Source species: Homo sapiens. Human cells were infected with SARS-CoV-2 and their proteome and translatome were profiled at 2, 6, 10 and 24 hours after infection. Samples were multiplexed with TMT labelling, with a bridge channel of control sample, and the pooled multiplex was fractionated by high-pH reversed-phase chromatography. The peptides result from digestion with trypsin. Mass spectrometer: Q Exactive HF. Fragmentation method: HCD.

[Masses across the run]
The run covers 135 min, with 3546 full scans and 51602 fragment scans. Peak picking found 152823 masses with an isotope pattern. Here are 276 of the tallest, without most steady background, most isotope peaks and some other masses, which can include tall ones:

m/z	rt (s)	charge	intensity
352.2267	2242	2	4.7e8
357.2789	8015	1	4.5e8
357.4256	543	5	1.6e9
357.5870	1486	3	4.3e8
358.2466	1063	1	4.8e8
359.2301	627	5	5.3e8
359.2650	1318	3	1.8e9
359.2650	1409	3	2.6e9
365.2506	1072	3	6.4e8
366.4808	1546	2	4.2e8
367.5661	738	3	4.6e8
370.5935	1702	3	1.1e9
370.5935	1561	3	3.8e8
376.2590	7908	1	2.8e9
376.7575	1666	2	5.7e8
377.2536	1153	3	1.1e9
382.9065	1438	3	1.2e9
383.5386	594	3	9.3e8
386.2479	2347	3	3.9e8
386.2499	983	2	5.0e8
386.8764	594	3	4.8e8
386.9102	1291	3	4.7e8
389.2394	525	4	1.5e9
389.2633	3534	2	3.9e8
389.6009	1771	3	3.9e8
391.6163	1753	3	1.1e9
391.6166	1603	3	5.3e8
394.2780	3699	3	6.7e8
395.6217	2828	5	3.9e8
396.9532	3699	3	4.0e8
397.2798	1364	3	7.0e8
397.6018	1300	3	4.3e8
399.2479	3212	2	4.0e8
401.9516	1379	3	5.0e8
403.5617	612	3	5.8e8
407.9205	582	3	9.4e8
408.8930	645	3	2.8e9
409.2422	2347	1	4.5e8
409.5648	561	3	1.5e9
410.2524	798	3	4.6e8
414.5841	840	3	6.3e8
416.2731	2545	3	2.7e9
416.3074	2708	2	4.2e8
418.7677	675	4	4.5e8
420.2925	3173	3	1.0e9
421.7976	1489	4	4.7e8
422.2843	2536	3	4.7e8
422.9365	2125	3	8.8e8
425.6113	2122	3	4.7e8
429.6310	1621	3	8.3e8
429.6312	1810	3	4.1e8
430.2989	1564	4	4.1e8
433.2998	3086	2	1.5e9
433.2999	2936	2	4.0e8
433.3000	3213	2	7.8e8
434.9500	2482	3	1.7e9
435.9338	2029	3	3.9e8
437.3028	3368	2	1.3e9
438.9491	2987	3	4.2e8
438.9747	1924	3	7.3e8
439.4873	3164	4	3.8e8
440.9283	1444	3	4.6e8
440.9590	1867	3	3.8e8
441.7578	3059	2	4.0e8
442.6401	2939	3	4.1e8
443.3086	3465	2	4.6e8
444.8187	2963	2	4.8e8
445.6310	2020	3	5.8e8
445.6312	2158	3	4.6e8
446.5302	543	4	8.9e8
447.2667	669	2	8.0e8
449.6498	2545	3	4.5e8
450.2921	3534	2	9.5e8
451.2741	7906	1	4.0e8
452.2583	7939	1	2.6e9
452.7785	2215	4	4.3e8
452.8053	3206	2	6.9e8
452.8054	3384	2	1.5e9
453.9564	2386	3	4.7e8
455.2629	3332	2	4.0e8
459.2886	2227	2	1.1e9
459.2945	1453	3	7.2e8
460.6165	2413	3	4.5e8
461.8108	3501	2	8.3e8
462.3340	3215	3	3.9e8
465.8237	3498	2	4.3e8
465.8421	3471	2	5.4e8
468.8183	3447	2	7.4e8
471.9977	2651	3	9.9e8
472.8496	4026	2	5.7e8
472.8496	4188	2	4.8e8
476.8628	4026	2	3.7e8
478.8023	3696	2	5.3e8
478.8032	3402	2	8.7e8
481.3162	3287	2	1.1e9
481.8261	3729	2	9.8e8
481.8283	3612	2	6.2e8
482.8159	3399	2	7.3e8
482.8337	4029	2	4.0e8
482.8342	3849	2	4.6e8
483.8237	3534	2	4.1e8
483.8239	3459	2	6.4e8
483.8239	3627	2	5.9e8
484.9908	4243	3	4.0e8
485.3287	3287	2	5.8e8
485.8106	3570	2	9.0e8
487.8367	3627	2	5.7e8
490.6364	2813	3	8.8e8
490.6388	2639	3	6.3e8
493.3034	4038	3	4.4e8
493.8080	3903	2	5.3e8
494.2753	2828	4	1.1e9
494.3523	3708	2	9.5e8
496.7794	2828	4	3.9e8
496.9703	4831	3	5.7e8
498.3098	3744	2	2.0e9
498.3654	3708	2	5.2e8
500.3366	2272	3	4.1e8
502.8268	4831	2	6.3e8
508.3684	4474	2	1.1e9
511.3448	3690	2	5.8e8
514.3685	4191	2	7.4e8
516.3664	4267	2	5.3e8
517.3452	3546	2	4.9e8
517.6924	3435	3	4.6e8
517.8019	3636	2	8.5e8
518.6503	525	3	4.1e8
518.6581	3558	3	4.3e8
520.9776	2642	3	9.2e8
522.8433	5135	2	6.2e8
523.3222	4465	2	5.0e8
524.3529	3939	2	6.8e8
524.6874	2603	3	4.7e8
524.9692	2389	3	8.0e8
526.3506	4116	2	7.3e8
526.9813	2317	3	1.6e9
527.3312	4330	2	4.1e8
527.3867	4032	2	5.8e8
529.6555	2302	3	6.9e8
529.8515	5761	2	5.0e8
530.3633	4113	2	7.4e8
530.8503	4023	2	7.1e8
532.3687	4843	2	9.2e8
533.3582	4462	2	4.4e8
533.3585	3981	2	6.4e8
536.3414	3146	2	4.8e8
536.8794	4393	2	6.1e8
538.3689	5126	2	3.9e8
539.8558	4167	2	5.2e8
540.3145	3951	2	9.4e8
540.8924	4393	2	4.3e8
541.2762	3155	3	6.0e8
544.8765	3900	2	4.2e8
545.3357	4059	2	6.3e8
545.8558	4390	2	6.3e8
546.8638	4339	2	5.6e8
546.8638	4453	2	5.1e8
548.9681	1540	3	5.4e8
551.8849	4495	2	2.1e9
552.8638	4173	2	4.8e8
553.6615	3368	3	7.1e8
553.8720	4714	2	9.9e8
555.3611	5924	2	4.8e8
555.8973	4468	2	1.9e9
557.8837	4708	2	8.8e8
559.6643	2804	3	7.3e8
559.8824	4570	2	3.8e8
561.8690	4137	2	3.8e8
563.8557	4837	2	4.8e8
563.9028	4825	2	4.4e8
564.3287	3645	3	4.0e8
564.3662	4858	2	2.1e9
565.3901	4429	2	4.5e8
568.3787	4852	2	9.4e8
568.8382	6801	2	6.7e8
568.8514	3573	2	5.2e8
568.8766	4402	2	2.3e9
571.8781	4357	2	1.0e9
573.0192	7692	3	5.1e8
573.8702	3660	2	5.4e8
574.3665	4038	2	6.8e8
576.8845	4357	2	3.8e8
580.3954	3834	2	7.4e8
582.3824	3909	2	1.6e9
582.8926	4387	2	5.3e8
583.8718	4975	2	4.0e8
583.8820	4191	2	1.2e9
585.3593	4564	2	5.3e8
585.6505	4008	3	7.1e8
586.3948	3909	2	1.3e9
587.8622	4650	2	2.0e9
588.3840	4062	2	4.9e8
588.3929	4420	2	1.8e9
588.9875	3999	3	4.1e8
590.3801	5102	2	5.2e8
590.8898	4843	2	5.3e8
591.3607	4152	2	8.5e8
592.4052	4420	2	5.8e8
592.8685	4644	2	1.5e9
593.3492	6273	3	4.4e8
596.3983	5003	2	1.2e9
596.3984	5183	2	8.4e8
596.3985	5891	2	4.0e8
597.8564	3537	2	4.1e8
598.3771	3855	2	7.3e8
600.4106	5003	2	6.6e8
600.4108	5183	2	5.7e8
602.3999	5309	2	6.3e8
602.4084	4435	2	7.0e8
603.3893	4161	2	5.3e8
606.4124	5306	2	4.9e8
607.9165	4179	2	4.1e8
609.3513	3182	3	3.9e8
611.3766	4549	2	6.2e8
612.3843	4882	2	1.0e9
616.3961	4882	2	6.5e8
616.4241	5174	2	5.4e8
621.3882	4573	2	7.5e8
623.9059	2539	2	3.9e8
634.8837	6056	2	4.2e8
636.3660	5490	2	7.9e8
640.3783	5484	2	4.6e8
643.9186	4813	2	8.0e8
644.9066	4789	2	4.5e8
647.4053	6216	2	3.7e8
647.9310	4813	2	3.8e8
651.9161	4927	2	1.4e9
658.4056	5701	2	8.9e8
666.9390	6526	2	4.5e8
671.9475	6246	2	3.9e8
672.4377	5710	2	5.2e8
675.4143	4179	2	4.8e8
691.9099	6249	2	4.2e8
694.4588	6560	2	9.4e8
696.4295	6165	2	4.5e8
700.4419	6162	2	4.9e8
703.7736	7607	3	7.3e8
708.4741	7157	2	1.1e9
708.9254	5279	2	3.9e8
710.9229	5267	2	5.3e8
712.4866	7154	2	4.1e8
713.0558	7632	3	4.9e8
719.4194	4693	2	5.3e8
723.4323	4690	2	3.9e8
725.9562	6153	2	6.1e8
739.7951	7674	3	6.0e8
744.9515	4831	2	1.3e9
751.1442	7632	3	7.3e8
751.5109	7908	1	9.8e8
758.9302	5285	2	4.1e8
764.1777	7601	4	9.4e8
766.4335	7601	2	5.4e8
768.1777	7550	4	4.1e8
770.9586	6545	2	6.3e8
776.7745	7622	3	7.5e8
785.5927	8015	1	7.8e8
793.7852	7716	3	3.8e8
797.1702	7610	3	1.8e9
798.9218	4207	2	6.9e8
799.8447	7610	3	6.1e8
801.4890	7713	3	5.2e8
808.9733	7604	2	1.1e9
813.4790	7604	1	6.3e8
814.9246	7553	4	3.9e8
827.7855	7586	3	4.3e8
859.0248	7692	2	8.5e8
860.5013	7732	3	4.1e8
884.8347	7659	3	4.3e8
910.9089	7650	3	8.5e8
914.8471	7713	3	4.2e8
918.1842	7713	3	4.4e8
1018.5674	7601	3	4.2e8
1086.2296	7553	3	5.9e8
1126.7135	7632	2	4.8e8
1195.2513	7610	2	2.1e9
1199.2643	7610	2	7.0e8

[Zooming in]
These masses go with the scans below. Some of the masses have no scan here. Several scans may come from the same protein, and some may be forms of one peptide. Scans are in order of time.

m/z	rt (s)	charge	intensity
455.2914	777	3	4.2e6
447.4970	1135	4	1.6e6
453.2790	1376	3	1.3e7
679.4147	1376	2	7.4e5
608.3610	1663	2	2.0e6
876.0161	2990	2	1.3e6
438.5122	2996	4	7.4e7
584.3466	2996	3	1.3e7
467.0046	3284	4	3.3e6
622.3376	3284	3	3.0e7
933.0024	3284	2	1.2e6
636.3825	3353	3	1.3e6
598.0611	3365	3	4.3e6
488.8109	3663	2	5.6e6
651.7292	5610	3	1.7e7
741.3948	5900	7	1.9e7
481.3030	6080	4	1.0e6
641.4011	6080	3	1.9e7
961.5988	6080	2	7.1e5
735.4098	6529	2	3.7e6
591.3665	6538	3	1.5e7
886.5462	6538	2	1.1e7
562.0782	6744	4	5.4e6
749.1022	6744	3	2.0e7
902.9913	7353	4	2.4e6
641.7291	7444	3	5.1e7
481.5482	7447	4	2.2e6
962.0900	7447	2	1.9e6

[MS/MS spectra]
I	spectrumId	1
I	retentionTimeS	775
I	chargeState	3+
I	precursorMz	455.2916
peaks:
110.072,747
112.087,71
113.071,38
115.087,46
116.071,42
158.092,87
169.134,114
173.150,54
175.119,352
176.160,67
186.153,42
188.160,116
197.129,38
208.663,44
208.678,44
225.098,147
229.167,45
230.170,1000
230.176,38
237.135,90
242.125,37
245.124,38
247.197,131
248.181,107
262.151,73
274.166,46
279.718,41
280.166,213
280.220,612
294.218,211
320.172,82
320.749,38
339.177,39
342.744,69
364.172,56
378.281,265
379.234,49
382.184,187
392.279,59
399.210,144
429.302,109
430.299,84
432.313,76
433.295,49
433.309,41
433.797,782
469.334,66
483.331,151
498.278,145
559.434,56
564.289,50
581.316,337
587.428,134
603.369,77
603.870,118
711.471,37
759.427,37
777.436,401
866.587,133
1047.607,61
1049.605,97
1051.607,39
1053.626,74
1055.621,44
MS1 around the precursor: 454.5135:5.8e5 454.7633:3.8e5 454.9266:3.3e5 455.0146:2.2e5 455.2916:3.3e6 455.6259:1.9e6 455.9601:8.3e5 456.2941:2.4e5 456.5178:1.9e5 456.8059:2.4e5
Interpretation: [TMT6plex]-K[TMT6plex]PVT[Dehydrated]VHSR
Probability: 90%
Protein: Large ribosomal subunit protein eL19 (RPL19, P84098)
Assignments: immonium H 110.072; immonium R-NH3 112.087; y1-NH3 158.092; internal-PV-CO 169.134; y1 175.119; internal-PV 197.129; internal-HS 225.098; whole tag 230.170; internal-VH 237.135; y2-NH3 245.124; y2 262.151; internal-PVT[Dehydrated] 280.166; b1 2+ 294.218; internal-T[Dehydrated]VH 320.172; b2 2+ 342.744; internal-PVT[Dehydrated]V 379.234; y3-NH3 382.184; b3 2+ 392.279; y3 399.210; b4 2+ 433.797; b5 2+ 483.331; y4 498.278; a1 559.434; y5-NH3 564.289; y5 581.316; b1 587.428; y7-H2O 759.427; y7 777.436; b4 866.587

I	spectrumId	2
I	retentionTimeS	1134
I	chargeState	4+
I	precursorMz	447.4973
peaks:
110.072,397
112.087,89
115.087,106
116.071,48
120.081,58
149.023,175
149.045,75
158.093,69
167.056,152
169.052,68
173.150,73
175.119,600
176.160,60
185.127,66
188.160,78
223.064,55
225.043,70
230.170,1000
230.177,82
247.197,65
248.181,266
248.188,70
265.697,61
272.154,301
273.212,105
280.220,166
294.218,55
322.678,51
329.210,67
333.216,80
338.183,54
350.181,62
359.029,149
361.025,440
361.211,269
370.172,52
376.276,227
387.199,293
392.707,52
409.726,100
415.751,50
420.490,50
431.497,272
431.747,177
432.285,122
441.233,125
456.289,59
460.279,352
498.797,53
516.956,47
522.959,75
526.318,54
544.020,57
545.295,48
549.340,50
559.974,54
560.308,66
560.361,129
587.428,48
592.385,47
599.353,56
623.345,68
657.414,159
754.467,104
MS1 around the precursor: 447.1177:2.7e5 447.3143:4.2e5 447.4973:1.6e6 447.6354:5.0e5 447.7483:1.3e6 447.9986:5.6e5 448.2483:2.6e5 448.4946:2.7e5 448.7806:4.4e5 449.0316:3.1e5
Interpretation: no peptide assigned

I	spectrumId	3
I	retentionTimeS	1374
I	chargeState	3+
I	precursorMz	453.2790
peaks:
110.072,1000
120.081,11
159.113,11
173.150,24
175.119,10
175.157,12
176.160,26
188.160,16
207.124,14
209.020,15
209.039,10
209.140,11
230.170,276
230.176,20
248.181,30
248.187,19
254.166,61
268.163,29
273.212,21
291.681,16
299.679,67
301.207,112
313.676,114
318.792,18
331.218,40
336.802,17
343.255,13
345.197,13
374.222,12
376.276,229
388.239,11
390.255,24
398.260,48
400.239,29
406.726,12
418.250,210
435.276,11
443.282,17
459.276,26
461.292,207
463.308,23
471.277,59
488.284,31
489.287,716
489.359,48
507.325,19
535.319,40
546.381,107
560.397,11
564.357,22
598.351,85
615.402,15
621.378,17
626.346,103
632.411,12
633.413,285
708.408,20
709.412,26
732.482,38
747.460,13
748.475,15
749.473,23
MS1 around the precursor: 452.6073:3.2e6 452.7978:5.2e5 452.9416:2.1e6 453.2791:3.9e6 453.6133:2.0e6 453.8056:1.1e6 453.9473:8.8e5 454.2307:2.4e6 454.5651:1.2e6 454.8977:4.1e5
Interpretation: [TMT6plex]-TSAHVSGIK[TMT6plex]
Probability: 99%
Protein: Cohesin subunit SA-1 (STAG1, Q8WVM7)
Assignments: immonium H 110.072; whole tag 230.170; b4 2+ 313.676; b1 331.218; y1 376.276; a2 390.255; b2-H2O 400.239; b6 2+ 406.726; b2 418.250; y6 2+ 435.276; a3 461.292; b3-H2O 471.277; b3 489.287; y2 489.359; y3 546.381; a4 598.351; y4-H2O 615.402; b4 626.346; y4 633.413; y5 732.482

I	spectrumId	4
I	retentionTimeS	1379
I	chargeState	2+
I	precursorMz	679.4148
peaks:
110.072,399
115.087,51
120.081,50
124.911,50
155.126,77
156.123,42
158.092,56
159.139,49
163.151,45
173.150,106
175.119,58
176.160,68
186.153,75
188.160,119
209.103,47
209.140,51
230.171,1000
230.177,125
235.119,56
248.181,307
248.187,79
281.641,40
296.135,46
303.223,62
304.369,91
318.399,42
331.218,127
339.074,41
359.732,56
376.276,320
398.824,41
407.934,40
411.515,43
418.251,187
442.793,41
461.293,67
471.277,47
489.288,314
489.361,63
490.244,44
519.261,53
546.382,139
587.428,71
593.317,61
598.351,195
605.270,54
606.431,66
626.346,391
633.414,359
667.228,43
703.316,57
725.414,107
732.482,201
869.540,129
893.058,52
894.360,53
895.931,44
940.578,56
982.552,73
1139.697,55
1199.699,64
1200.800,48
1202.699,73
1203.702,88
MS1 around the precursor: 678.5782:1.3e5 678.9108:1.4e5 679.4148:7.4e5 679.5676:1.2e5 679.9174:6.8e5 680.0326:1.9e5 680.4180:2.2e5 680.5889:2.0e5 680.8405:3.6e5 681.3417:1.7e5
Same neutral mass as scan 3, in a different charge state and at about the same time. Recurring here: scan 3's b2, b3, b4, y1, y2, y3, y4 and y5.
Interpretation: [TMT6plex]-TSAHVSGIK[TMT6plex]
Probability: 99%
Protein: Cohesin subunit SA-1 (STAG1, Q8WVM7)
Assignments: immonium H 110.072; internal-AH 209.103; whole tag 230.171; internal-SAH 296.135; a1 303.223; b1 331.218; y1 376.276; b2 418.251; a3 461.293; b3-H2O 471.277; b3 489.288; y2 489.361; y3 546.382; a4 598.351; b4 626.346; y4 633.414; b5 725.414; y5 732.482; y6 869.540; y7 940.578; b8 982.552

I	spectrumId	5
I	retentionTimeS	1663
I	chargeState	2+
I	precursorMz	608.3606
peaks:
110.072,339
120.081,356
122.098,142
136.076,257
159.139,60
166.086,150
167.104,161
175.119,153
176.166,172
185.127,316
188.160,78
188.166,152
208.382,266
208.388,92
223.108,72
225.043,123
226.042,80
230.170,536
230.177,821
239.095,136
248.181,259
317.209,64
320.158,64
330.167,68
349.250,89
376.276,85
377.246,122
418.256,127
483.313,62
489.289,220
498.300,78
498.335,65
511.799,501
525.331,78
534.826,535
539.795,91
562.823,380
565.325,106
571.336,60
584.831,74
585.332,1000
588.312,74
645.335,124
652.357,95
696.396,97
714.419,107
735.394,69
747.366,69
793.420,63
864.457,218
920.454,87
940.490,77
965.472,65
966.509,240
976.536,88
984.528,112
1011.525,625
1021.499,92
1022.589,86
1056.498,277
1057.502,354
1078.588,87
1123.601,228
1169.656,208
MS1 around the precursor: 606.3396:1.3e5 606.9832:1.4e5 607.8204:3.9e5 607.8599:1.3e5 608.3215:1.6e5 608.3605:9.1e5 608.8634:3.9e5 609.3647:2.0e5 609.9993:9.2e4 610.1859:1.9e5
Interpretation: no reliable match

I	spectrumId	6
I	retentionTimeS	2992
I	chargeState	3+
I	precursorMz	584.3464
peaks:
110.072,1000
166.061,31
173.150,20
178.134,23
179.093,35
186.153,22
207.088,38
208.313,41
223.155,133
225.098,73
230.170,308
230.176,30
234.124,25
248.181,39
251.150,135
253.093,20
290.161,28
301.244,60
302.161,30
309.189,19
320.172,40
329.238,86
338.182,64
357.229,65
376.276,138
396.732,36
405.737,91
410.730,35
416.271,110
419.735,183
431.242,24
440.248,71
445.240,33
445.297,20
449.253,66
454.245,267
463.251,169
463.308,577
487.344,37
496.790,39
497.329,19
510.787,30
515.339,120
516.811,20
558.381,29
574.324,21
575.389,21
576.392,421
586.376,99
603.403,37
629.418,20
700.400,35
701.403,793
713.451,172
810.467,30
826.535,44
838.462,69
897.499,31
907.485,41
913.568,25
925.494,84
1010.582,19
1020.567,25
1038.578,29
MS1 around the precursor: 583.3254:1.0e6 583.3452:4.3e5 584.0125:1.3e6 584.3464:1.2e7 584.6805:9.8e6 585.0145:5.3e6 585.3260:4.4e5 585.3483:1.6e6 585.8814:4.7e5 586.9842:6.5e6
Interpretation: [TMT6plex]-VSVADHSLHLSK[TMT6plex]
Probability: 99%
Protein: Peroxiredoxin-4 (PRDX4, Q13162)
Assignments: immonium H 110.072; internal-HS-H2O 207.088; y2-H2O 2+ 223.155; internal-HS 225.098; whole tag 230.170; internal-LH 251.150; internal-DH 253.093; a1 301.244; internal-HSL-H2O 320.172; b1 329.238; internal-HSL 338.182; y4 2+ 357.229; y1 376.276; b6-H2O 2+ 410.730; b2 416.271; b6 2+ 419.735; y2-H2O 445.297; b7-H2O 2+ 454.245; b7 2+ 463.251; y2 463.308; a3 487.344; b3-H2O 497.329; b8-H2O 2+ 510.787; b3 515.339; y7-H2O 2+ 516.811; y3-H2O 558.381; y8-H2O 2+ 574.324; y3 576.392; b4 586.376; b5 701.403; y4 713.451; a6 810.467; y5 826.535; b6 838.462; a7 897.499; b7-H2O 907.485; y6 913.568; b7 925.494; a8 1010.582; b8-H2O 1020.567; b8 1038.578

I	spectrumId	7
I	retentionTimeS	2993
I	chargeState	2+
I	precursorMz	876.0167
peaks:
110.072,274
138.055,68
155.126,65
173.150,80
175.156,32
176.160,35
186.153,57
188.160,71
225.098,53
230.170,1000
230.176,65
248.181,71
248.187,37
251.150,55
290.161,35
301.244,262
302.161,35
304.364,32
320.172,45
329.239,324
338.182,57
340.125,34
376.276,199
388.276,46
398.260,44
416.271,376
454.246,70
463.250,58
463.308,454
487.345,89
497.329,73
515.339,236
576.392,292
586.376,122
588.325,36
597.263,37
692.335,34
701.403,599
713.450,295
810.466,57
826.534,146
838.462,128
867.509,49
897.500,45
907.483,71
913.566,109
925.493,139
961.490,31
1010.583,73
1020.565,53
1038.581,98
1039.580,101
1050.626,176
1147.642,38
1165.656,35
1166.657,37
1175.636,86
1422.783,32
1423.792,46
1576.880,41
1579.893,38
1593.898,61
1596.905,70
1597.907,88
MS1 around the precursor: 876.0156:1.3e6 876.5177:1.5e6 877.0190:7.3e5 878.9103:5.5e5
Same neutral mass as scan 6, in a different charge state and at about the same time. The peaks in common include scan 6's b7 2+, b8, y1, y2, y3, y4, y5 and y6.
Interpretation: [TMT6plex]-VSVADHSLHLSK[TMT6plex]
Probability: 99%
Protein: Peroxiredoxin-4 (PRDX4, Q13162)
Assignments: immonium H 110.072; internal-HS 225.098; whole tag 230.170; internal-LH 251.150; a1 301.244; internal-HSL-H2O 320.172; b1 329.239; internal-HSL 338.182; internal-DHS 340.125; y1 376.276; a2 388.276; b2-H2O 398.260; b2 416.271; b7-H2O 2+ 454.246; b7 2+ 463.250; y2 463.308; a3 487.345; b3-H2O 497.329; b3 515.339; y3 576.392; b4 586.376; b9 2+ 588.325; b5 701.403; y4 713.450; a6 810.466; y5 826.534; b6 838.462; a7 897.500; b7-H2O 907.483; y6 913.566; b7 925.493; a8 1010.583; b8-H2O 1020.565; b8 1038.581; b8 isotope 1039.580; y7 1050.626; y8-H2O 1147.642; y8 1165.656; y8 isotope 1166.657; b9 1175.636; y11 1422.783; y11 isotope 1423.792

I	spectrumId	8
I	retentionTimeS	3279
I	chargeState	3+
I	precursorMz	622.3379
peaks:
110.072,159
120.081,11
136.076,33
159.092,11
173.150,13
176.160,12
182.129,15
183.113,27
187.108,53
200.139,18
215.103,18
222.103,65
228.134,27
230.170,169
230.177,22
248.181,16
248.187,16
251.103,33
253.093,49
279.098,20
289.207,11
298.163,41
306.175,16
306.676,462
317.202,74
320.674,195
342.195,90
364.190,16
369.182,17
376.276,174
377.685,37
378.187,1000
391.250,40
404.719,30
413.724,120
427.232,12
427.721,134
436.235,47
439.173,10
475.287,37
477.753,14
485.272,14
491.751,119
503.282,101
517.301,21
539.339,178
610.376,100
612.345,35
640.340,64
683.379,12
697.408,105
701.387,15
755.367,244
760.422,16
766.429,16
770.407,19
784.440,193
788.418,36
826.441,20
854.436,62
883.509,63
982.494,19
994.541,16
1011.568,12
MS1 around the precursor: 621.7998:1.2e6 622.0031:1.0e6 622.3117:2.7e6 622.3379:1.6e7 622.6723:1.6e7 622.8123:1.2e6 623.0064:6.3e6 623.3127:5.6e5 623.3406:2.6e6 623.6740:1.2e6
Interpretation: [TMT6plex]-SWHDVQVSSAYK[TMT6plex]
Probability: 99%
Protein: a variant or close relative of Tumor protein D54 (TPD52L2, O43399)
Assignments: immonium H 110.072; immonium Y 136.076; immonium W 159.092; internal-VS 187.108; internal-VQ-CO 200.139; internal-DV 215.103; internal-VQ 228.134; whole tag 230.170; internal-HD 253.093; a1 289.207; b1 317.202; b3 2+ 320.674; b4-H2O 2+ 369.182; y1 376.276; b4 2+ 378.187; b5 2+ 427.721; internal-WHD 439.173; a2 475.287; b2-H2O 485.272; b6 2+ 491.751; b2 503.282; y2 539.339; y3 610.376; a3 612.345; b3 640.340; y4 697.408; b4 755.367; y5-H2O 766.429; y5 784.440; a5 826.441; b5 854.436; y6 883.509; b6 982.494; y7-NH3 994.541; y7 1011.568

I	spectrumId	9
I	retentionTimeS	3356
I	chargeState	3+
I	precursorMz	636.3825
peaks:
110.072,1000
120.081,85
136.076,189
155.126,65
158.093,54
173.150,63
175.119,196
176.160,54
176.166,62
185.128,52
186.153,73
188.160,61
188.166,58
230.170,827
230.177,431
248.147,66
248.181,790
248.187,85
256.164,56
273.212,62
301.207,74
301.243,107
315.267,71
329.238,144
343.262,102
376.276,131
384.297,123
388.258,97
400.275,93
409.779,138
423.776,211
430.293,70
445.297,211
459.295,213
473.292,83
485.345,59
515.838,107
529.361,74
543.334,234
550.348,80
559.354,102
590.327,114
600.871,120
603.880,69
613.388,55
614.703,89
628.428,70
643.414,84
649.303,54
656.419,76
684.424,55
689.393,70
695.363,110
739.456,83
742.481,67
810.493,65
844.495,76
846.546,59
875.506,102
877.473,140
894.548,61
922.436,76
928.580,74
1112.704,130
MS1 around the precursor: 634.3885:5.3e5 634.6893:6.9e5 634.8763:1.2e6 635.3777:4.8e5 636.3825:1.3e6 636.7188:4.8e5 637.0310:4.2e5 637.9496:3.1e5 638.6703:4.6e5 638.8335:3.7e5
Interpretation: [TMT6plex]-K[TMT6plex]TSAALSTVGSAISR
Probability: 99%
Protein: Tumor protein D54 (TPD52L2, O43399)
Assignments: y1-NH3 158.093; y1 175.119; whole tag 230.170; b3 2+ 388.258; b4 2+ 423.776; b5 2+ 459.295; b6 2+ 515.838; b7-H2O 2+ 550.348; b7 2+ 559.354; y6 590.327; b8-H2O 2+ 600.871; y7 689.393; b4 846.546; y9 877.473

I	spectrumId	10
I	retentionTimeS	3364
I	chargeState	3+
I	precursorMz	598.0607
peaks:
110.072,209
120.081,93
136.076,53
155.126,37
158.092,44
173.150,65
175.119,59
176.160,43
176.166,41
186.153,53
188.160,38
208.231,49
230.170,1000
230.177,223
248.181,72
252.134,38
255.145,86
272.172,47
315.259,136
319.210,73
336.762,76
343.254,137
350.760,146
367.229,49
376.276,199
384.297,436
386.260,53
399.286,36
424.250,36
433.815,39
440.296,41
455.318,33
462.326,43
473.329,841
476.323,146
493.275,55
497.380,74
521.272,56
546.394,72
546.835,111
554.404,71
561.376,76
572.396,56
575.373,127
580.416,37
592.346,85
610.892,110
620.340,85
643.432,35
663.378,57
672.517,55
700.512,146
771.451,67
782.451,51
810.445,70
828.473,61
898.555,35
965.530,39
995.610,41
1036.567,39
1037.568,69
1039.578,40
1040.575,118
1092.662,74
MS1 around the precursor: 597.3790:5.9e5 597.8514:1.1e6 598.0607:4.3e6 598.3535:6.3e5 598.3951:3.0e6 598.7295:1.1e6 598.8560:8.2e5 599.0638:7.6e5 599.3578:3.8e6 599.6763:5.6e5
Interpretation: [TMT6plex]-IK[TMT6plex]PPGPTAVPK[TMT6plex]
Probability: 99%
Protein: Sex comb on midleg-like protein 2 (SCML2, Q9UQR0)
Assignments: whole tag 230.170; internal-PPG 252.134; a1 315.259; b1 343.254; b2 2+ 350.760; y1 376.276; b3 2+ 399.286; y2-H2O 455.318; y2 473.329; b5 2+ 476.323; internal-PPGPTA 521.272; y9 2+ 546.835; y3 572.396; b7 2+ 575.373; b8 2+ 610.892; y4 643.432; a2 672.517; b2 700.512; y7 898.555; y8 995.610; y9 1092.662

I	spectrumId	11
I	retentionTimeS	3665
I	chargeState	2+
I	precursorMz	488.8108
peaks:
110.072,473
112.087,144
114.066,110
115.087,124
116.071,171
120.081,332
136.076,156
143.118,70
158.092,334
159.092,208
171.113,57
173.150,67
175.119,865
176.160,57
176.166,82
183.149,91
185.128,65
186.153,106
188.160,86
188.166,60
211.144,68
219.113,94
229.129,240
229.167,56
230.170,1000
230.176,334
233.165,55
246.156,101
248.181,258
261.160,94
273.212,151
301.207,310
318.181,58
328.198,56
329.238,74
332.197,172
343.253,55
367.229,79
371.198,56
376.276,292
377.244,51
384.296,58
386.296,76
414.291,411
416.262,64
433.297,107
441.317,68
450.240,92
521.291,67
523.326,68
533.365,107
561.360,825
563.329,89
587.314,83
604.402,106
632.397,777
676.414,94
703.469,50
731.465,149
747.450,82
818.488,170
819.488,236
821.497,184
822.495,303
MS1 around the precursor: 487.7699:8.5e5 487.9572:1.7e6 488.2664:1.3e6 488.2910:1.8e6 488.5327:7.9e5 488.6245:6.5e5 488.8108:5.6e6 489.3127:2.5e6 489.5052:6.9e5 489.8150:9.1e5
Interpretation: [TMT6plex]-ALFAVAR
Probability: 99%
Protein: Spastin (SPAST, Q9UBP0) (or a close relative)
Assignments: immonium R-NH3 112.087; immonium F 120.081; internal-AV-CO 143.118; y1-NH3 158.092; internal-AV 171.113; y1 175.119; internal-FA 219.113; y2-NH3 229.129; whole tag 230.170; internal-LF-CO 233.165; y2 246.156; internal-LF 261.160; a1 273.212; b1 301.207; internal-FAV 318.181; y3-NH3 328.198; internal-LFA 332.197; a2 386.296; b2 414.291; y4 416.262; a3 533.365; b3 561.360; y5 563.329; a4 604.402; b4 632.397; y6 676.414; a5 703.469; b5 731.465

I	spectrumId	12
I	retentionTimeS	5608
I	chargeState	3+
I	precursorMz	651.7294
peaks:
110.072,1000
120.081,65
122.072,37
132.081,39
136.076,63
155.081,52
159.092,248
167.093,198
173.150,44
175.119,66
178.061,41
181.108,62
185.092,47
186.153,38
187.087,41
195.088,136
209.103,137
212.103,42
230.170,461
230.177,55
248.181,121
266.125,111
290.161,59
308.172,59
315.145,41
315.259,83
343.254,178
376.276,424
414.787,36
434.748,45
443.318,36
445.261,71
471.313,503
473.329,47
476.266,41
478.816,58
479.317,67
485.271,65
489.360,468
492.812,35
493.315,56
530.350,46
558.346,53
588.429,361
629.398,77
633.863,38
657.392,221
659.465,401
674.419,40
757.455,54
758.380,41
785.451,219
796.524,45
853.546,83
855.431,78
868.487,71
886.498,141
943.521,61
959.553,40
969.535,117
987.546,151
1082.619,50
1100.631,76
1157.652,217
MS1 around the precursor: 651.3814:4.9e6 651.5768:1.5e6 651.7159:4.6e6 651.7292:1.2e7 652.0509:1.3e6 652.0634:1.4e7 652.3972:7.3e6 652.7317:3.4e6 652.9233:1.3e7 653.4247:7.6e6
Interpretation: [TMT6plex]-LQWQTTLGHAVLK[TMT6plex]
Probability: 99%
Protein: Cullin-4A (CUL4A, Q13619)
Assignments: immonium H 110.072; immonium W 159.092; internal-GH-CO 167.093; internal-HA-CO 181.108; internal-GH 195.088; internal-HA 209.103; whole tag 230.170; internal-GHA 266.125; internal-LGH 308.172; internal-QW 315.145; a1 315.259; b1 343.254; y1 376.276; a2 443.318; b2 471.313; y2 489.360; y3 588.429; a3 629.398; b3 657.392; y4 659.465; a4 757.455; b4 785.451; y5 796.524; y6 853.546; b5-H2O 868.487; b5 886.498; a6 959.553; b6-H2O 969.535; b6 987.546; b7-H2O 1082.619; b7 1100.631; b8 1157.652

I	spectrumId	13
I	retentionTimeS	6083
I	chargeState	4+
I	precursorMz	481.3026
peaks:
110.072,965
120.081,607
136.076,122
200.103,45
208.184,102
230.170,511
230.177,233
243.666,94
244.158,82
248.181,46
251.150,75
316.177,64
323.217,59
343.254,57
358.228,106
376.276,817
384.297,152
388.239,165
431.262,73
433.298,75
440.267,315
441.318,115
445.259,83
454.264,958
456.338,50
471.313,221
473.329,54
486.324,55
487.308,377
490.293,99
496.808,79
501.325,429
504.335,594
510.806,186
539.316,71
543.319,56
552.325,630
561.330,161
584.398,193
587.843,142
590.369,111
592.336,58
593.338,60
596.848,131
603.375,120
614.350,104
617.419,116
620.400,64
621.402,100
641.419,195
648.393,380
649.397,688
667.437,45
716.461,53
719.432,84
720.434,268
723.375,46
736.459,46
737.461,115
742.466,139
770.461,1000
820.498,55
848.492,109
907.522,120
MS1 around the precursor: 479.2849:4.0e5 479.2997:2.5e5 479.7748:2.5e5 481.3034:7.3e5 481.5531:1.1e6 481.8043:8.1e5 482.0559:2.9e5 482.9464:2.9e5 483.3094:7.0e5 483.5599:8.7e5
Interpretation: [TMT6plex]-QLLGEHLTAILQK[TMT6plex]
Probability: 99%
Protein: Cullin-4A (CUL4A, Q13619) (or a close relative)
Assignments: immonium H 110.072; whole tag 230.170; y2-NH3 2+ 244.158; internal-HL 251.150; b1 358.228; y1 376.276; b6-H2O 2+ 445.259; b6 2+ 454.264; b2 471.313; y2-H2O 486.324; y2-NH3 487.308; y2 504.335; b7 2+ 510.806; b8-H2O 2+ 552.325; b8 2+ 561.330; b3 584.398; b9-H2O 2+ 587.843; b9 2+ 596.848; y3 617.419; b4 641.419; a5 742.466; b5 770.461; b6 907.522

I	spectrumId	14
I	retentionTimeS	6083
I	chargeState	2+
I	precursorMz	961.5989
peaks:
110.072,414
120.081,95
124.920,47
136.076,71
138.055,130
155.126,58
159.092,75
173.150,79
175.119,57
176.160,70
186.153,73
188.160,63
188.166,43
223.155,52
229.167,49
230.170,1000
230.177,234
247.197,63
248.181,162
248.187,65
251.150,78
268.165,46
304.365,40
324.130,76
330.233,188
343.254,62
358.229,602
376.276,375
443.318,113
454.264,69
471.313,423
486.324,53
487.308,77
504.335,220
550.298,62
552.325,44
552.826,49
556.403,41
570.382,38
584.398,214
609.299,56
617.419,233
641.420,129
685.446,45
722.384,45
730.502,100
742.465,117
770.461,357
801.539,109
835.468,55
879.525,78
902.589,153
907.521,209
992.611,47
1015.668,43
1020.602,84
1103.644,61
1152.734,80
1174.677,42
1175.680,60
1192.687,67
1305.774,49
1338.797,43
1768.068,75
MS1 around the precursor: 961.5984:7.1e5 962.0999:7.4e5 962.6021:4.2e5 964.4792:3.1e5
Same neutral mass as scan 13, at another charge and at about the same time. The peaks in common include that scan's b3, b4, b5, b6, b6 2+, y1, y2 and y3.
Interpretation: [TMT6plex]-QLLGEHLTAILQK[TMT6plex]
Probability: 99%
Protein: Cullin-4A (CUL4A, Q13619) (or a close relative)
Assignments: immonium H 110.072; internal-HL-CO 223.155; whole tag 230.170; internal-HL 251.150; internal-GEH 324.130; a1 330.233; b1 358.229; y1 376.276; a2 443.318; b6 2+ 454.264; b2 471.313; y2-H2O 486.324; y2-NH3 487.308; y2 504.335; b8-H2O 2+ 552.325; b8-H2O 2+ isotope 552.826; a3 556.403; b3 584.398; y3 617.419; b4 641.420; y4 730.502; a5 742.465; b5 770.461; y5 801.539; a6 879.525; y6 902.589; b6 907.521; a7 992.611; y7 1015.668; b7 1020.602; b8-H2O 1103.644; y8 1152.734; b9-H2O 1174.677; b9-H2O isotope 1175.680; b9 1192.687; b10 1305.774; y10 1338.797

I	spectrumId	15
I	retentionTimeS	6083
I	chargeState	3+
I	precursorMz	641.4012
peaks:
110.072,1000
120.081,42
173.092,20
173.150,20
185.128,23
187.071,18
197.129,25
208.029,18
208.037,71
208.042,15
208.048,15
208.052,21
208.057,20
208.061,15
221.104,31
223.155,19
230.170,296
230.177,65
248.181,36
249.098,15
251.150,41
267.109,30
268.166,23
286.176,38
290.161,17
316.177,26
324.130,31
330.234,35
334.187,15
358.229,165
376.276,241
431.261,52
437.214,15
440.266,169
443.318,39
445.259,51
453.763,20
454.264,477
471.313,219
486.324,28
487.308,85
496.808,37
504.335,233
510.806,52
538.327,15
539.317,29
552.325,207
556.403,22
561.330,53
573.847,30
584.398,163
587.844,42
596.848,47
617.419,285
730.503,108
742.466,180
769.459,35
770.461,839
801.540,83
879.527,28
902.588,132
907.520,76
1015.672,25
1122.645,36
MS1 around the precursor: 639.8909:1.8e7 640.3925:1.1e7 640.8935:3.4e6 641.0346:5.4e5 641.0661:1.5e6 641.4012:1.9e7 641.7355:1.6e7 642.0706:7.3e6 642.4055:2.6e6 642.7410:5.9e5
The same neutral mass as scan 13, at another charge and at about the same time. The peaks in common include scan 13's b6, b6 2+, b7 2+, b8 2+, b9 2+, y1, y2 and y3.
Interpretation: [TMT6plex]-QLLGEHLTAILQK[TMT6plex]
Probability: 99%
Protein: Cullin-4A (CUL4A, Q13619) (or a close relative)
Assignments: immonium H 110.072; internal-TA 173.092; internal-AI 185.128; internal-GE 187.071; internal-HL-CO 223.155; whole tag 230.170; internal-EH-H2O 249.098; internal-HL 251.150; internal-EH 267.109; internal-LTA-H2O 268.166; internal-LTA 286.176; internal-GEH 324.130; a1 330.234; b1 358.229; y1 376.276; internal-LGEH 437.214; a2 443.318; b6-H2O 2+ 445.259; b6 2+ 454.264; b2 471.313; y2-H2O 486.324; y2-NH3 487.308; y2 504.335; b7 2+ 510.806; b8-H2O 2+ 552.325; a3 556.403; b8 2+ 561.330; b3 584.398; b9-H2O 2+ 587.844; b9 2+ 596.848; y3 617.419; y4 730.503; a5 742.466; b5 770.461; y5 801.540; a6 879.527; y6 902.588; b6 907.520; y7 1015.672

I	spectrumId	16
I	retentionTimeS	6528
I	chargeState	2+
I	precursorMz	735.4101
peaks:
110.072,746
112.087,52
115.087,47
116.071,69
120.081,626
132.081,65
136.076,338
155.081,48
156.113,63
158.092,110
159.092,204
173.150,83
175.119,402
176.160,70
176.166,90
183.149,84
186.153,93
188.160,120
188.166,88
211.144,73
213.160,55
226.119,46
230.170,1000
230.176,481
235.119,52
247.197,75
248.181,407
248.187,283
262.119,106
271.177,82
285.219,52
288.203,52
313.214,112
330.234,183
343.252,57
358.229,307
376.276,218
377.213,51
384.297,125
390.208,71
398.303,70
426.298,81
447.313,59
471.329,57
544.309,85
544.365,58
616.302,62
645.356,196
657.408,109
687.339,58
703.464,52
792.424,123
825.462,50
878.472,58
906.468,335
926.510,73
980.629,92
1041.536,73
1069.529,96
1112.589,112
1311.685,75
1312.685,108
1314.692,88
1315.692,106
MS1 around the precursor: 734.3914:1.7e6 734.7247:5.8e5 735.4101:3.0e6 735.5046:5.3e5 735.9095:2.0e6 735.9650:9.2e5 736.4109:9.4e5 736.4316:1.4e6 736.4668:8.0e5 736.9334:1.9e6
Interpretation: [TMT6plex]-QWTFNYILR
Probability: 99%
Protein: Rab-like protein 6 (RABL6, Q3YEC7)
Assignments: immonium R-NH3 112.087; immonium F 120.081; immonium Y 136.076; y1-NH3 158.092; immonium W 159.092; y1 175.119; whole tag 230.170; y2-NH3 271.177; y2 288.203; a1 330.234; b1 358.229; b2 544.309; b3 645.356; b4 792.424; y6 825.462; a5 878.472; b5 906.468; y7 926.510; a6 1041.536; b6 1069.529; y8 1112.589

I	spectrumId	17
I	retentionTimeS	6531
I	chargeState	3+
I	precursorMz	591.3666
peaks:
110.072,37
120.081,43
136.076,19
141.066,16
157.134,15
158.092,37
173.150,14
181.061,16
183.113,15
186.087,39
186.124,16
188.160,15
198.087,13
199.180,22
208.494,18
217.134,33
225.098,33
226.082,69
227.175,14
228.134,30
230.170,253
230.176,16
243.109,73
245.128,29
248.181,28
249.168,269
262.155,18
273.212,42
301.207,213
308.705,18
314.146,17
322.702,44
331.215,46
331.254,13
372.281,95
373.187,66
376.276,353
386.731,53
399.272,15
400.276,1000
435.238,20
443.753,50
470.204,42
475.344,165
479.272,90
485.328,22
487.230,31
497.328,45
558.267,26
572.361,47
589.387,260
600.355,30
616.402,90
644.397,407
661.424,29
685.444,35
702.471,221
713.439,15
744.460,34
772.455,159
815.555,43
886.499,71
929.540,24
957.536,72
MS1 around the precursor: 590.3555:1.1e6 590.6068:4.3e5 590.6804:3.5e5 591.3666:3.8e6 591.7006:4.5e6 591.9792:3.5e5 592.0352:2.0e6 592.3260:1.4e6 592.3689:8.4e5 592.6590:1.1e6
Interpretation: [TMT6plex]-AVPFQNAILNVK[TMT6plex]
Probability: 99%
Protein: ADP-ribosylation factor-like protein 15 (ARL15, Q9NXU5)
Assignments: immonium F 120.081; internal-NA-CO 158.092; internal-NA 186.087; internal-IL-CO 199.180; internal-PF-CO 217.134; internal-IL 227.175; internal-LN 228.134; whole tag 230.170; internal-QN 243.109; internal-PF 245.128; a1 273.212; b1 301.207; internal-QNA 314.146; a2 372.281; internal-PFQ 373.187; y1 376.276; b2 400.276; y2 475.344; internal-PFQN 487.230; b3 497.328; internal-PFQNA 558.267; y3-NH3 572.361; y3 589.387; a4 616.402; b4 644.397; y4-NH3 685.444; y4 702.471; a5 744.460; b5 772.455; y5 815.555; b6 886.499; a7 929.540; b7 957.536

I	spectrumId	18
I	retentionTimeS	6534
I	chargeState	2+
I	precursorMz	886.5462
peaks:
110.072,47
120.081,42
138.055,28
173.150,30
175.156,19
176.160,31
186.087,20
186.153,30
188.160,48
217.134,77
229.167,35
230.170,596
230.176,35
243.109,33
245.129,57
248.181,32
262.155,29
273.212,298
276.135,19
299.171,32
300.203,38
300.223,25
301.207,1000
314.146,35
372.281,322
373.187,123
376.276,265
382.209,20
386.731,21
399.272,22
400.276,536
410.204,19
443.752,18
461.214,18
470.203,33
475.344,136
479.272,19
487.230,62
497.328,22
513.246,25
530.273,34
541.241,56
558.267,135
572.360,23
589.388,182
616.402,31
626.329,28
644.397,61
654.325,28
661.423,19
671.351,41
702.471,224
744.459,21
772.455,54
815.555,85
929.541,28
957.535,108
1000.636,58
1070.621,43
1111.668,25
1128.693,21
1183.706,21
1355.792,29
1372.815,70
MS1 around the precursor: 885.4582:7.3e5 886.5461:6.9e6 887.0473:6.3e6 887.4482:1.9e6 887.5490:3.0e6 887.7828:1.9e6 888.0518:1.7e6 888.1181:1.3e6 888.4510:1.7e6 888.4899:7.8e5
The same neutral mass as scan 17, at another charge and at about the same time. Recurring here: scan 17's b4, b5, b7, y1, y2, y3, y4 and y5.
Interpretation: [TMT6plex]-AVPFQNAILNVK[TMT6plex]
Probability: 99%
Protein: ADP-ribosylation factor-like protein 15 (ARL15, Q9NXU5)
Assignments: immonium F 120.081; internal-NA 186.087; internal-PF-CO 217.134; whole tag 230.170; internal-QN 243.109; internal-PF 245.129; a1 273.212; internal-FQ 276.135; internal-NAI 299.171; b1 301.207; internal-QNA 314.146; a2 372.281; internal-PFQ 373.187; y1 376.276; b2 400.276; internal-FQNA 461.214; y2 475.344; internal-PFQN 487.230; b3 497.328; internal-PFQNA 558.267; y3-NH3 572.360; y3 589.388; a4 616.402; b4 644.397; internal-PFQNAI 671.351; y4 702.471; a5 744.459; b5 772.455; y5 815.555; a7 929.541; b7 957.535; y7 1000.636; b8 1070.621; y8-NH3 1111.668; y8 1128.693; b9 1183.706; y10-NH3 1355.792; y10 1372.815

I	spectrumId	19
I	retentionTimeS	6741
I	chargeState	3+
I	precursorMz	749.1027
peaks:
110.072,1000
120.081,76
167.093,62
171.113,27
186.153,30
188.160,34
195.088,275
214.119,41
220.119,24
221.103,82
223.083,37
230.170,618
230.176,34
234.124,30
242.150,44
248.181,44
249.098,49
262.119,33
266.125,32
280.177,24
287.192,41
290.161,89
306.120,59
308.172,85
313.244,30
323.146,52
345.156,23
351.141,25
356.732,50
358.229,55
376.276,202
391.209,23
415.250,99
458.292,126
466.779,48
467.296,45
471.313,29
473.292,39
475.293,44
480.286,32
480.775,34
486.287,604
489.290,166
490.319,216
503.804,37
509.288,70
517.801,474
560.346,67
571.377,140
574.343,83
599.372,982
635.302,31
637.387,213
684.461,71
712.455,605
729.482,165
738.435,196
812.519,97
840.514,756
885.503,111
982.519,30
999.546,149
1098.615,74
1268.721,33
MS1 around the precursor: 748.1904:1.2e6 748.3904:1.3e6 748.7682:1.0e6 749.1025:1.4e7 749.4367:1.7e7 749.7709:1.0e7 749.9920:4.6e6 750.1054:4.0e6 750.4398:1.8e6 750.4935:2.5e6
Interpretation: [TMT6plex]-GAGALLQHGLVNFTFNK[TMT6plex]
Probability: 99%
Protein: Serine--tRNA ligase, mitochondrial (SARS2, Q9NP81)
Assignments: immonium H 110.072; immonium F 120.081; internal-HG-CO 167.093; internal-GL 171.113; internal-HG 195.088; internal-VN 214.119; whole tag 230.170; internal-NF-CO 234.124; internal-LQ 242.150; internal-NF 262.119; internal-QH 266.125; b1 287.192; internal-HGL 308.172; internal-QHG 323.146; b2 358.229; y1 376.276; b3 415.250; a4 458.292; y2-NH3 473.292; b8-H2O 2+ 480.286; b8-NH3 2+ 480.775; b4 486.287; b8 2+ 489.290; y2 490.319; b9-NH3 2+ 509.288; b9 2+ 517.801; a5 571.377; b10 2+ 574.343; b5 599.372; y3 637.387; a6 684.461; b6 712.455; y4 738.435; a7 812.519; b7 840.514; y5 885.503; y6-NH3 982.519; y6 999.546; y7 1098.615; y9 1268.721

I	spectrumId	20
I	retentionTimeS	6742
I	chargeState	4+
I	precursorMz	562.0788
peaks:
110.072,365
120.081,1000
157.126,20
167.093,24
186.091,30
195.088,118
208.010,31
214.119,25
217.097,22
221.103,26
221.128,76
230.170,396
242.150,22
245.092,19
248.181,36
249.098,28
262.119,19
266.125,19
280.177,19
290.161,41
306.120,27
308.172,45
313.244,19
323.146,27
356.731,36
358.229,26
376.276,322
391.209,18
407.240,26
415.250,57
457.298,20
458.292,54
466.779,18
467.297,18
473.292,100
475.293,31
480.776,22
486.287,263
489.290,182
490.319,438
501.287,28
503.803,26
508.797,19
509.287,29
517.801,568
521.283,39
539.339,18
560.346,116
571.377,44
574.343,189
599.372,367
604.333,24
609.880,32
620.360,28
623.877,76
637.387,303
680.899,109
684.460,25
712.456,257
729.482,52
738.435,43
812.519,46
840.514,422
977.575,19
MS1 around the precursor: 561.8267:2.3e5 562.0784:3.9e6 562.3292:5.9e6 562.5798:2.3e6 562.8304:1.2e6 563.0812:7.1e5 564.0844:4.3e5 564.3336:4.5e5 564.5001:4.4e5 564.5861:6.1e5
Same neutral mass as scan 19, in a different charge state and at about the same time. Recurring here: scan 19's b7, b8 2+, b9 2+, b10 2+, y1, y2, y3 and y4.
Interpretation: [TMT6plex]-GAGALLQHGLVNFTFNK[TMT6plex]
Probability: 99%
Protein: Serine--tRNA ligase, mitochondrial (SARS2, Q9NP81)
Assignments: immonium H 110.072; immonium F 120.081; internal-HG-CO 167.093; internal-HG 195.088; internal-VN 214.119; whole tag 230.170; internal-LQ 242.150; internal-NF 262.119; internal-QH 266.125; internal-HGL 308.172; internal-QHG 323.146; b2 358.229; y1 376.276; internal-HGLV 407.240; b3 415.250; a4 458.292; y2-NH3 473.292; b8-NH3 2+ 480.776; b4 486.287; b8 2+ 489.290; y2 490.319; b9-H2O 2+ 508.797; b9-NH3 2+ 509.287; b9 2+ 517.801; a5 571.377; b10 2+ 574.343; b5 599.372; y3-NH3 620.360; b11 2+ 623.877; y3 637.387; b12 2+ 680.899; a6 684.460; b6 712.456; y4 738.435; a7 812.519; b7 840.514; b8 977.575

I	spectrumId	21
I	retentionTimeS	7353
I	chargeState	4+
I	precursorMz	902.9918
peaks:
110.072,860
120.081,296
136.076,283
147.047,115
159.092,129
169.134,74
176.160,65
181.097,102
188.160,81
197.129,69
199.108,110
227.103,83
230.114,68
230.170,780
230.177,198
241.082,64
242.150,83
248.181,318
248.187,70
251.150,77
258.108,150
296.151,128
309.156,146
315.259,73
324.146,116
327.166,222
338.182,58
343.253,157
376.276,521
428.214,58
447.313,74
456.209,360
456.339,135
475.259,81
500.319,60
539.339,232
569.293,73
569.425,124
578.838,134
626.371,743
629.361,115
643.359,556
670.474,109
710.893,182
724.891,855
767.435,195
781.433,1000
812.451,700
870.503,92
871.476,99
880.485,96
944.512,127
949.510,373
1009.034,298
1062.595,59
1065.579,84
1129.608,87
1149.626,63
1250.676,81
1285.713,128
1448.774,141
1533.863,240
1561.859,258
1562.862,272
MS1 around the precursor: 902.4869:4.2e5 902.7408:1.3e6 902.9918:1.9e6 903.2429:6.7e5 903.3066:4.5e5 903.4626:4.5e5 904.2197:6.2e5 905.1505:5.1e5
Interpretation: [TMT6plex]-LQGRPFVEEYIPTQEIQVTSIHWSYK[TMT6plex] with an M+2 precursor
Probability: 99%
Protein: Rab-like protein 6 (RABL6, Q3YEC7)
Assignments: immonium H 110.072; immonium F 120.081; immonium Y 136.076; immonium W 159.092; internal-PT-H2O 181.097; internal-PT 199.108; internal-TQ 230.114; whole tag 230.170; internal-IQ 242.150; internal-IH 251.150; internal-QE 258.108; internal-HW-CO 296.151; internal-PTQ-H2O 309.156; a1 315.259; internal-HW 324.146; internal-PTQ 327.166; internal-SIH 338.182; b1 343.253; y1 376.276; internal-PTQE 456.209; y5 2+ 475.259; y2 539.339; internal-PTQEI 569.293; b8 2+ 578.838; y3 626.371; b9 2+ 643.359; b10 2+ 724.891; b11 2+ 781.433; y4 812.451; b13-H2O 2+ 871.476; b13 2+ 880.485; b14 2+ 944.512; y5 949.510; b15 2+ 1009.034; y6 1062.595; b16 2+ 1065.579; b17 2+ 1129.608; y7 1149.626; y8 1250.676; b9 1285.713; b10 1448.774; a11 1533.863; b11 1561.859; b11 isotope 1562.862

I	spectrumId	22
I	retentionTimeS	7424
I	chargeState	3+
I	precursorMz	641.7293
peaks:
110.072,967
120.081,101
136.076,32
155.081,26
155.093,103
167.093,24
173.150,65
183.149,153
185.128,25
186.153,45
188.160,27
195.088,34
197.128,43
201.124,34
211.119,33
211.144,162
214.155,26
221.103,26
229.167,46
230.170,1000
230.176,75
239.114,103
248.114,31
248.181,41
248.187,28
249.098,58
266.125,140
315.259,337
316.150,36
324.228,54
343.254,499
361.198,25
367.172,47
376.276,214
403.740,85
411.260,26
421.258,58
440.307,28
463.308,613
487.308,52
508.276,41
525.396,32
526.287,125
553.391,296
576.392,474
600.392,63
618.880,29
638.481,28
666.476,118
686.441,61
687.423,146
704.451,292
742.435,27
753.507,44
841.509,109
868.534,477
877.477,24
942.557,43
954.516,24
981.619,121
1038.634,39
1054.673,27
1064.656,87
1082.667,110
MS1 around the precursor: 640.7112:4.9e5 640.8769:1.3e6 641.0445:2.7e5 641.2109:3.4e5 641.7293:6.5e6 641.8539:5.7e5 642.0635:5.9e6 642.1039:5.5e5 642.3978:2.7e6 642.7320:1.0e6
Interpretation: [TMT6plex]-IPLLSDLTHQISK[TMT6plex]
Probability: 99%
Protein: Peroxiredoxin-4 (PRDX4, Q13162)
Assignments: immonium H 110.072; internal-PL-CO 183.149; internal-LS 201.124; internal-TH-CO 211.119; internal-PL 211.144; internal-TH-H2O 221.103; whole tag 230.170; internal-TH 239.114; internal-HQ 266.125; a1 315.259; internal-LSD 316.150; internal-PLL 324.228; b1 343.254; internal-THQ 367.172; y1 376.276; internal-PLLS 411.260; y5 2+ 421.258; b2 440.307; y2 463.308; a3 525.396; internal-PLLSD 526.287; b3 553.391; y3 576.392; a4 638.481; b4 666.476; y4-H2O 686.441; y4-NH3 687.423; y4 704.451; y11 2+ 742.435; b5 753.507; y5 841.509; b6 868.534; y6 942.557; b7 981.619; a8 1054.673; b8-H2O 1064.656; b8 1082.667

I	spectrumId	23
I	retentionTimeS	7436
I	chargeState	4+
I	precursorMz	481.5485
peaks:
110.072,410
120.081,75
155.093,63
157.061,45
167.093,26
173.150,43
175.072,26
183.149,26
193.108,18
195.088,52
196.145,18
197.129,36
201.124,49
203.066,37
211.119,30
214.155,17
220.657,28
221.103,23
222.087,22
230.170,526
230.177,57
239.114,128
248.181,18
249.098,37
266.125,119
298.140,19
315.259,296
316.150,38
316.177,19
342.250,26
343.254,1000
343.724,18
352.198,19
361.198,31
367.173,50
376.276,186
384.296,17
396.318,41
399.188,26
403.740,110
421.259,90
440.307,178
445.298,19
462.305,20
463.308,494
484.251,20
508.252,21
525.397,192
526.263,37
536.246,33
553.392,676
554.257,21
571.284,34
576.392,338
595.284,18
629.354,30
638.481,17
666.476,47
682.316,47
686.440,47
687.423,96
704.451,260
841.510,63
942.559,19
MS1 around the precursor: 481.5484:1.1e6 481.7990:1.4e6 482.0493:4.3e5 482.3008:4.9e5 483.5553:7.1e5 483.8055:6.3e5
The same neutral mass as scan 22, in a different charge state and at about the same time. Recurring here: that scan's b4, y1, y2, y3, y4, y5, y5 2+ and y6.
Interpretation: [TMT6plex]-IPLLSDLTHQISK[TMT6plex]
Probability: 99%
Protein: Peroxiredoxin-4 (PRDX4, Q13162)
Assignments: immonium H 110.072; internal-SD-CO 175.072; internal-LS 201.124; internal-SD 203.066; internal-TH-CO 211.119; internal-TH-H2O 221.103; whole tag 230.170; internal-TH 239.114; internal-HQ 266.125; internal-LSD-H2O 298.140; a1 315.259; internal-LSD 316.150; b1 343.254; y4-H2O 2+ 343.724; internal-LTH 352.198; internal-THQ 367.173; y1 376.276; y5 2+ 421.259; b2 440.307; y2-H2O 445.298; y2 463.308; a3 525.397; b3 553.392; y3 576.392; y9 2+ 629.354; a4 638.481; b4 666.476; y4-H2O 686.440; y4-NH3 687.423; y4 704.451; y5 841.510; y6 942.559

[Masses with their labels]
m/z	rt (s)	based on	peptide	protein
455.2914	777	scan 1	[TMT6plex]-K[TMT6plex]PVT[Dehydrated]VHSR	RPL19
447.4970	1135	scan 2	unassigned	-
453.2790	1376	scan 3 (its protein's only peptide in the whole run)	[TMT6plex]-TSAHVSGIK[TMT6plex]	STAG1 (rests on one peptide)
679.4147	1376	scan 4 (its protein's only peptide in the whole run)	[TMT6plex]-TSAHVSGIK[TMT6plex]	STAG1 (rests on one peptide)
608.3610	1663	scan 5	unassigned	-
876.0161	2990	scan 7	[TMT6plex]-VSVADHSLHLSK[TMT6plex]	PRDX4
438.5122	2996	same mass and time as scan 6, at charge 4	[TMT6plex]-VSVADHSLHLSK[TMT6plex]	PRDX4
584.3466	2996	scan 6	[TMT6plex]-VSVADHSLHLSK[TMT6plex]	PRDX4
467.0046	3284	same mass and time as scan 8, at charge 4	[TMT6plex]-SWHDVQVSSAYK[TMT6plex]	a variant or close relative of TPD52L2
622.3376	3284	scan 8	[TMT6plex]-SWHDVQVSSAYK[TMT6plex]	a variant or close relative of TPD52L2
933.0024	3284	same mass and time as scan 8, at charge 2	[TMT6plex]-SWHDVQVSSAYK[TMT6plex]	a variant or close relative of TPD52L2
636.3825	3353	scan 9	[TMT6plex]-K[TMT6plex]TSAALSTVGSAISR	TPD52L2
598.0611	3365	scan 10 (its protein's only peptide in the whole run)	[TMT6plex]-IK[TMT6plex]PPGPTAVPK[TMT6plex]	SCML2 (rests on one peptide)
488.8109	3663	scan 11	[TMT6plex]-ALFAVAR	SPAST (or a close relative)
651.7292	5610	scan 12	[TMT6plex]-LQWQTTLGHAVLK[TMT6plex]	CUL4A
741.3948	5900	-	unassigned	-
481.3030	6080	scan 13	[TMT6plex]-QLLGEHLTAILQK[TMT6plex]	CUL4A (or a close relative)
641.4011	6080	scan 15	[TMT6plex]-QLLGEHLTAILQK[TMT6plex]	CUL4A (or a close relative)
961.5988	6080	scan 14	[TMT6plex]-QLLGEHLTAILQK[TMT6plex]	CUL4A (or a close relative)
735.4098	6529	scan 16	[TMT6plex]-QWTFNYILR	RABL6
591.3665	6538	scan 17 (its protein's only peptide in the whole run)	[TMT6plex]-AVPFQNAILNVK[TMT6plex]	ARL15 (rests on one peptide)
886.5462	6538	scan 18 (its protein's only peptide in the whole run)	[TMT6plex]-AVPFQNAILNVK[TMT6plex]	ARL15 (rests on one peptide)
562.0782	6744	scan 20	[TMT6plex]-GAGALLQHGLVNFTFNK[TMT6plex]	SARS2
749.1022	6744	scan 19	[TMT6plex]-GAGALLQHGLVNFTFNK[TMT6plex]	SARS2
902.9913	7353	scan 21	[TMT6plex]-LQGRPFVEEYIPTQEIQVTSIHWSYK[TMT6plex] with an M+2 precursor	RABL6
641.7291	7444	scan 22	[TMT6plex]-IPLLSDLTHQISK[TMT6plex]	PRDX4
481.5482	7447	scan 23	[TMT6plex]-IPLLSDLTHQISK[TMT6plex]	PRDX4
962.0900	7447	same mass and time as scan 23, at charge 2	[TMT6plex]-IPLLSDLTHQISK[TMT6plex]	PRDX4

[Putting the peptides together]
- Scans 6, 7, 22 and 23: 2 peptides of Peroxiredoxin-4 (PRDX4, Q13162). These scans cover residues 67-78 and 174-186 of its 271 residues.
- Scans 8 and 9: 2 peptides of Tumor protein D54 (TPD52L2, O43399) or of its close relatives.
- Scans 12, 13, 14 and 15: 2 peptides of Cullin-4A (CUL4A, Q13619). These scans cover residues 293-305 and 567-579 of its 759 residues. 1 of the peptides could also come from a close relative.
- Scans 16 and 21: 2 peptides of Rab-like protein 6 (RABL6, Q3YEC7). These scans cover residues 63-88 and 152-160 of its 729 residues.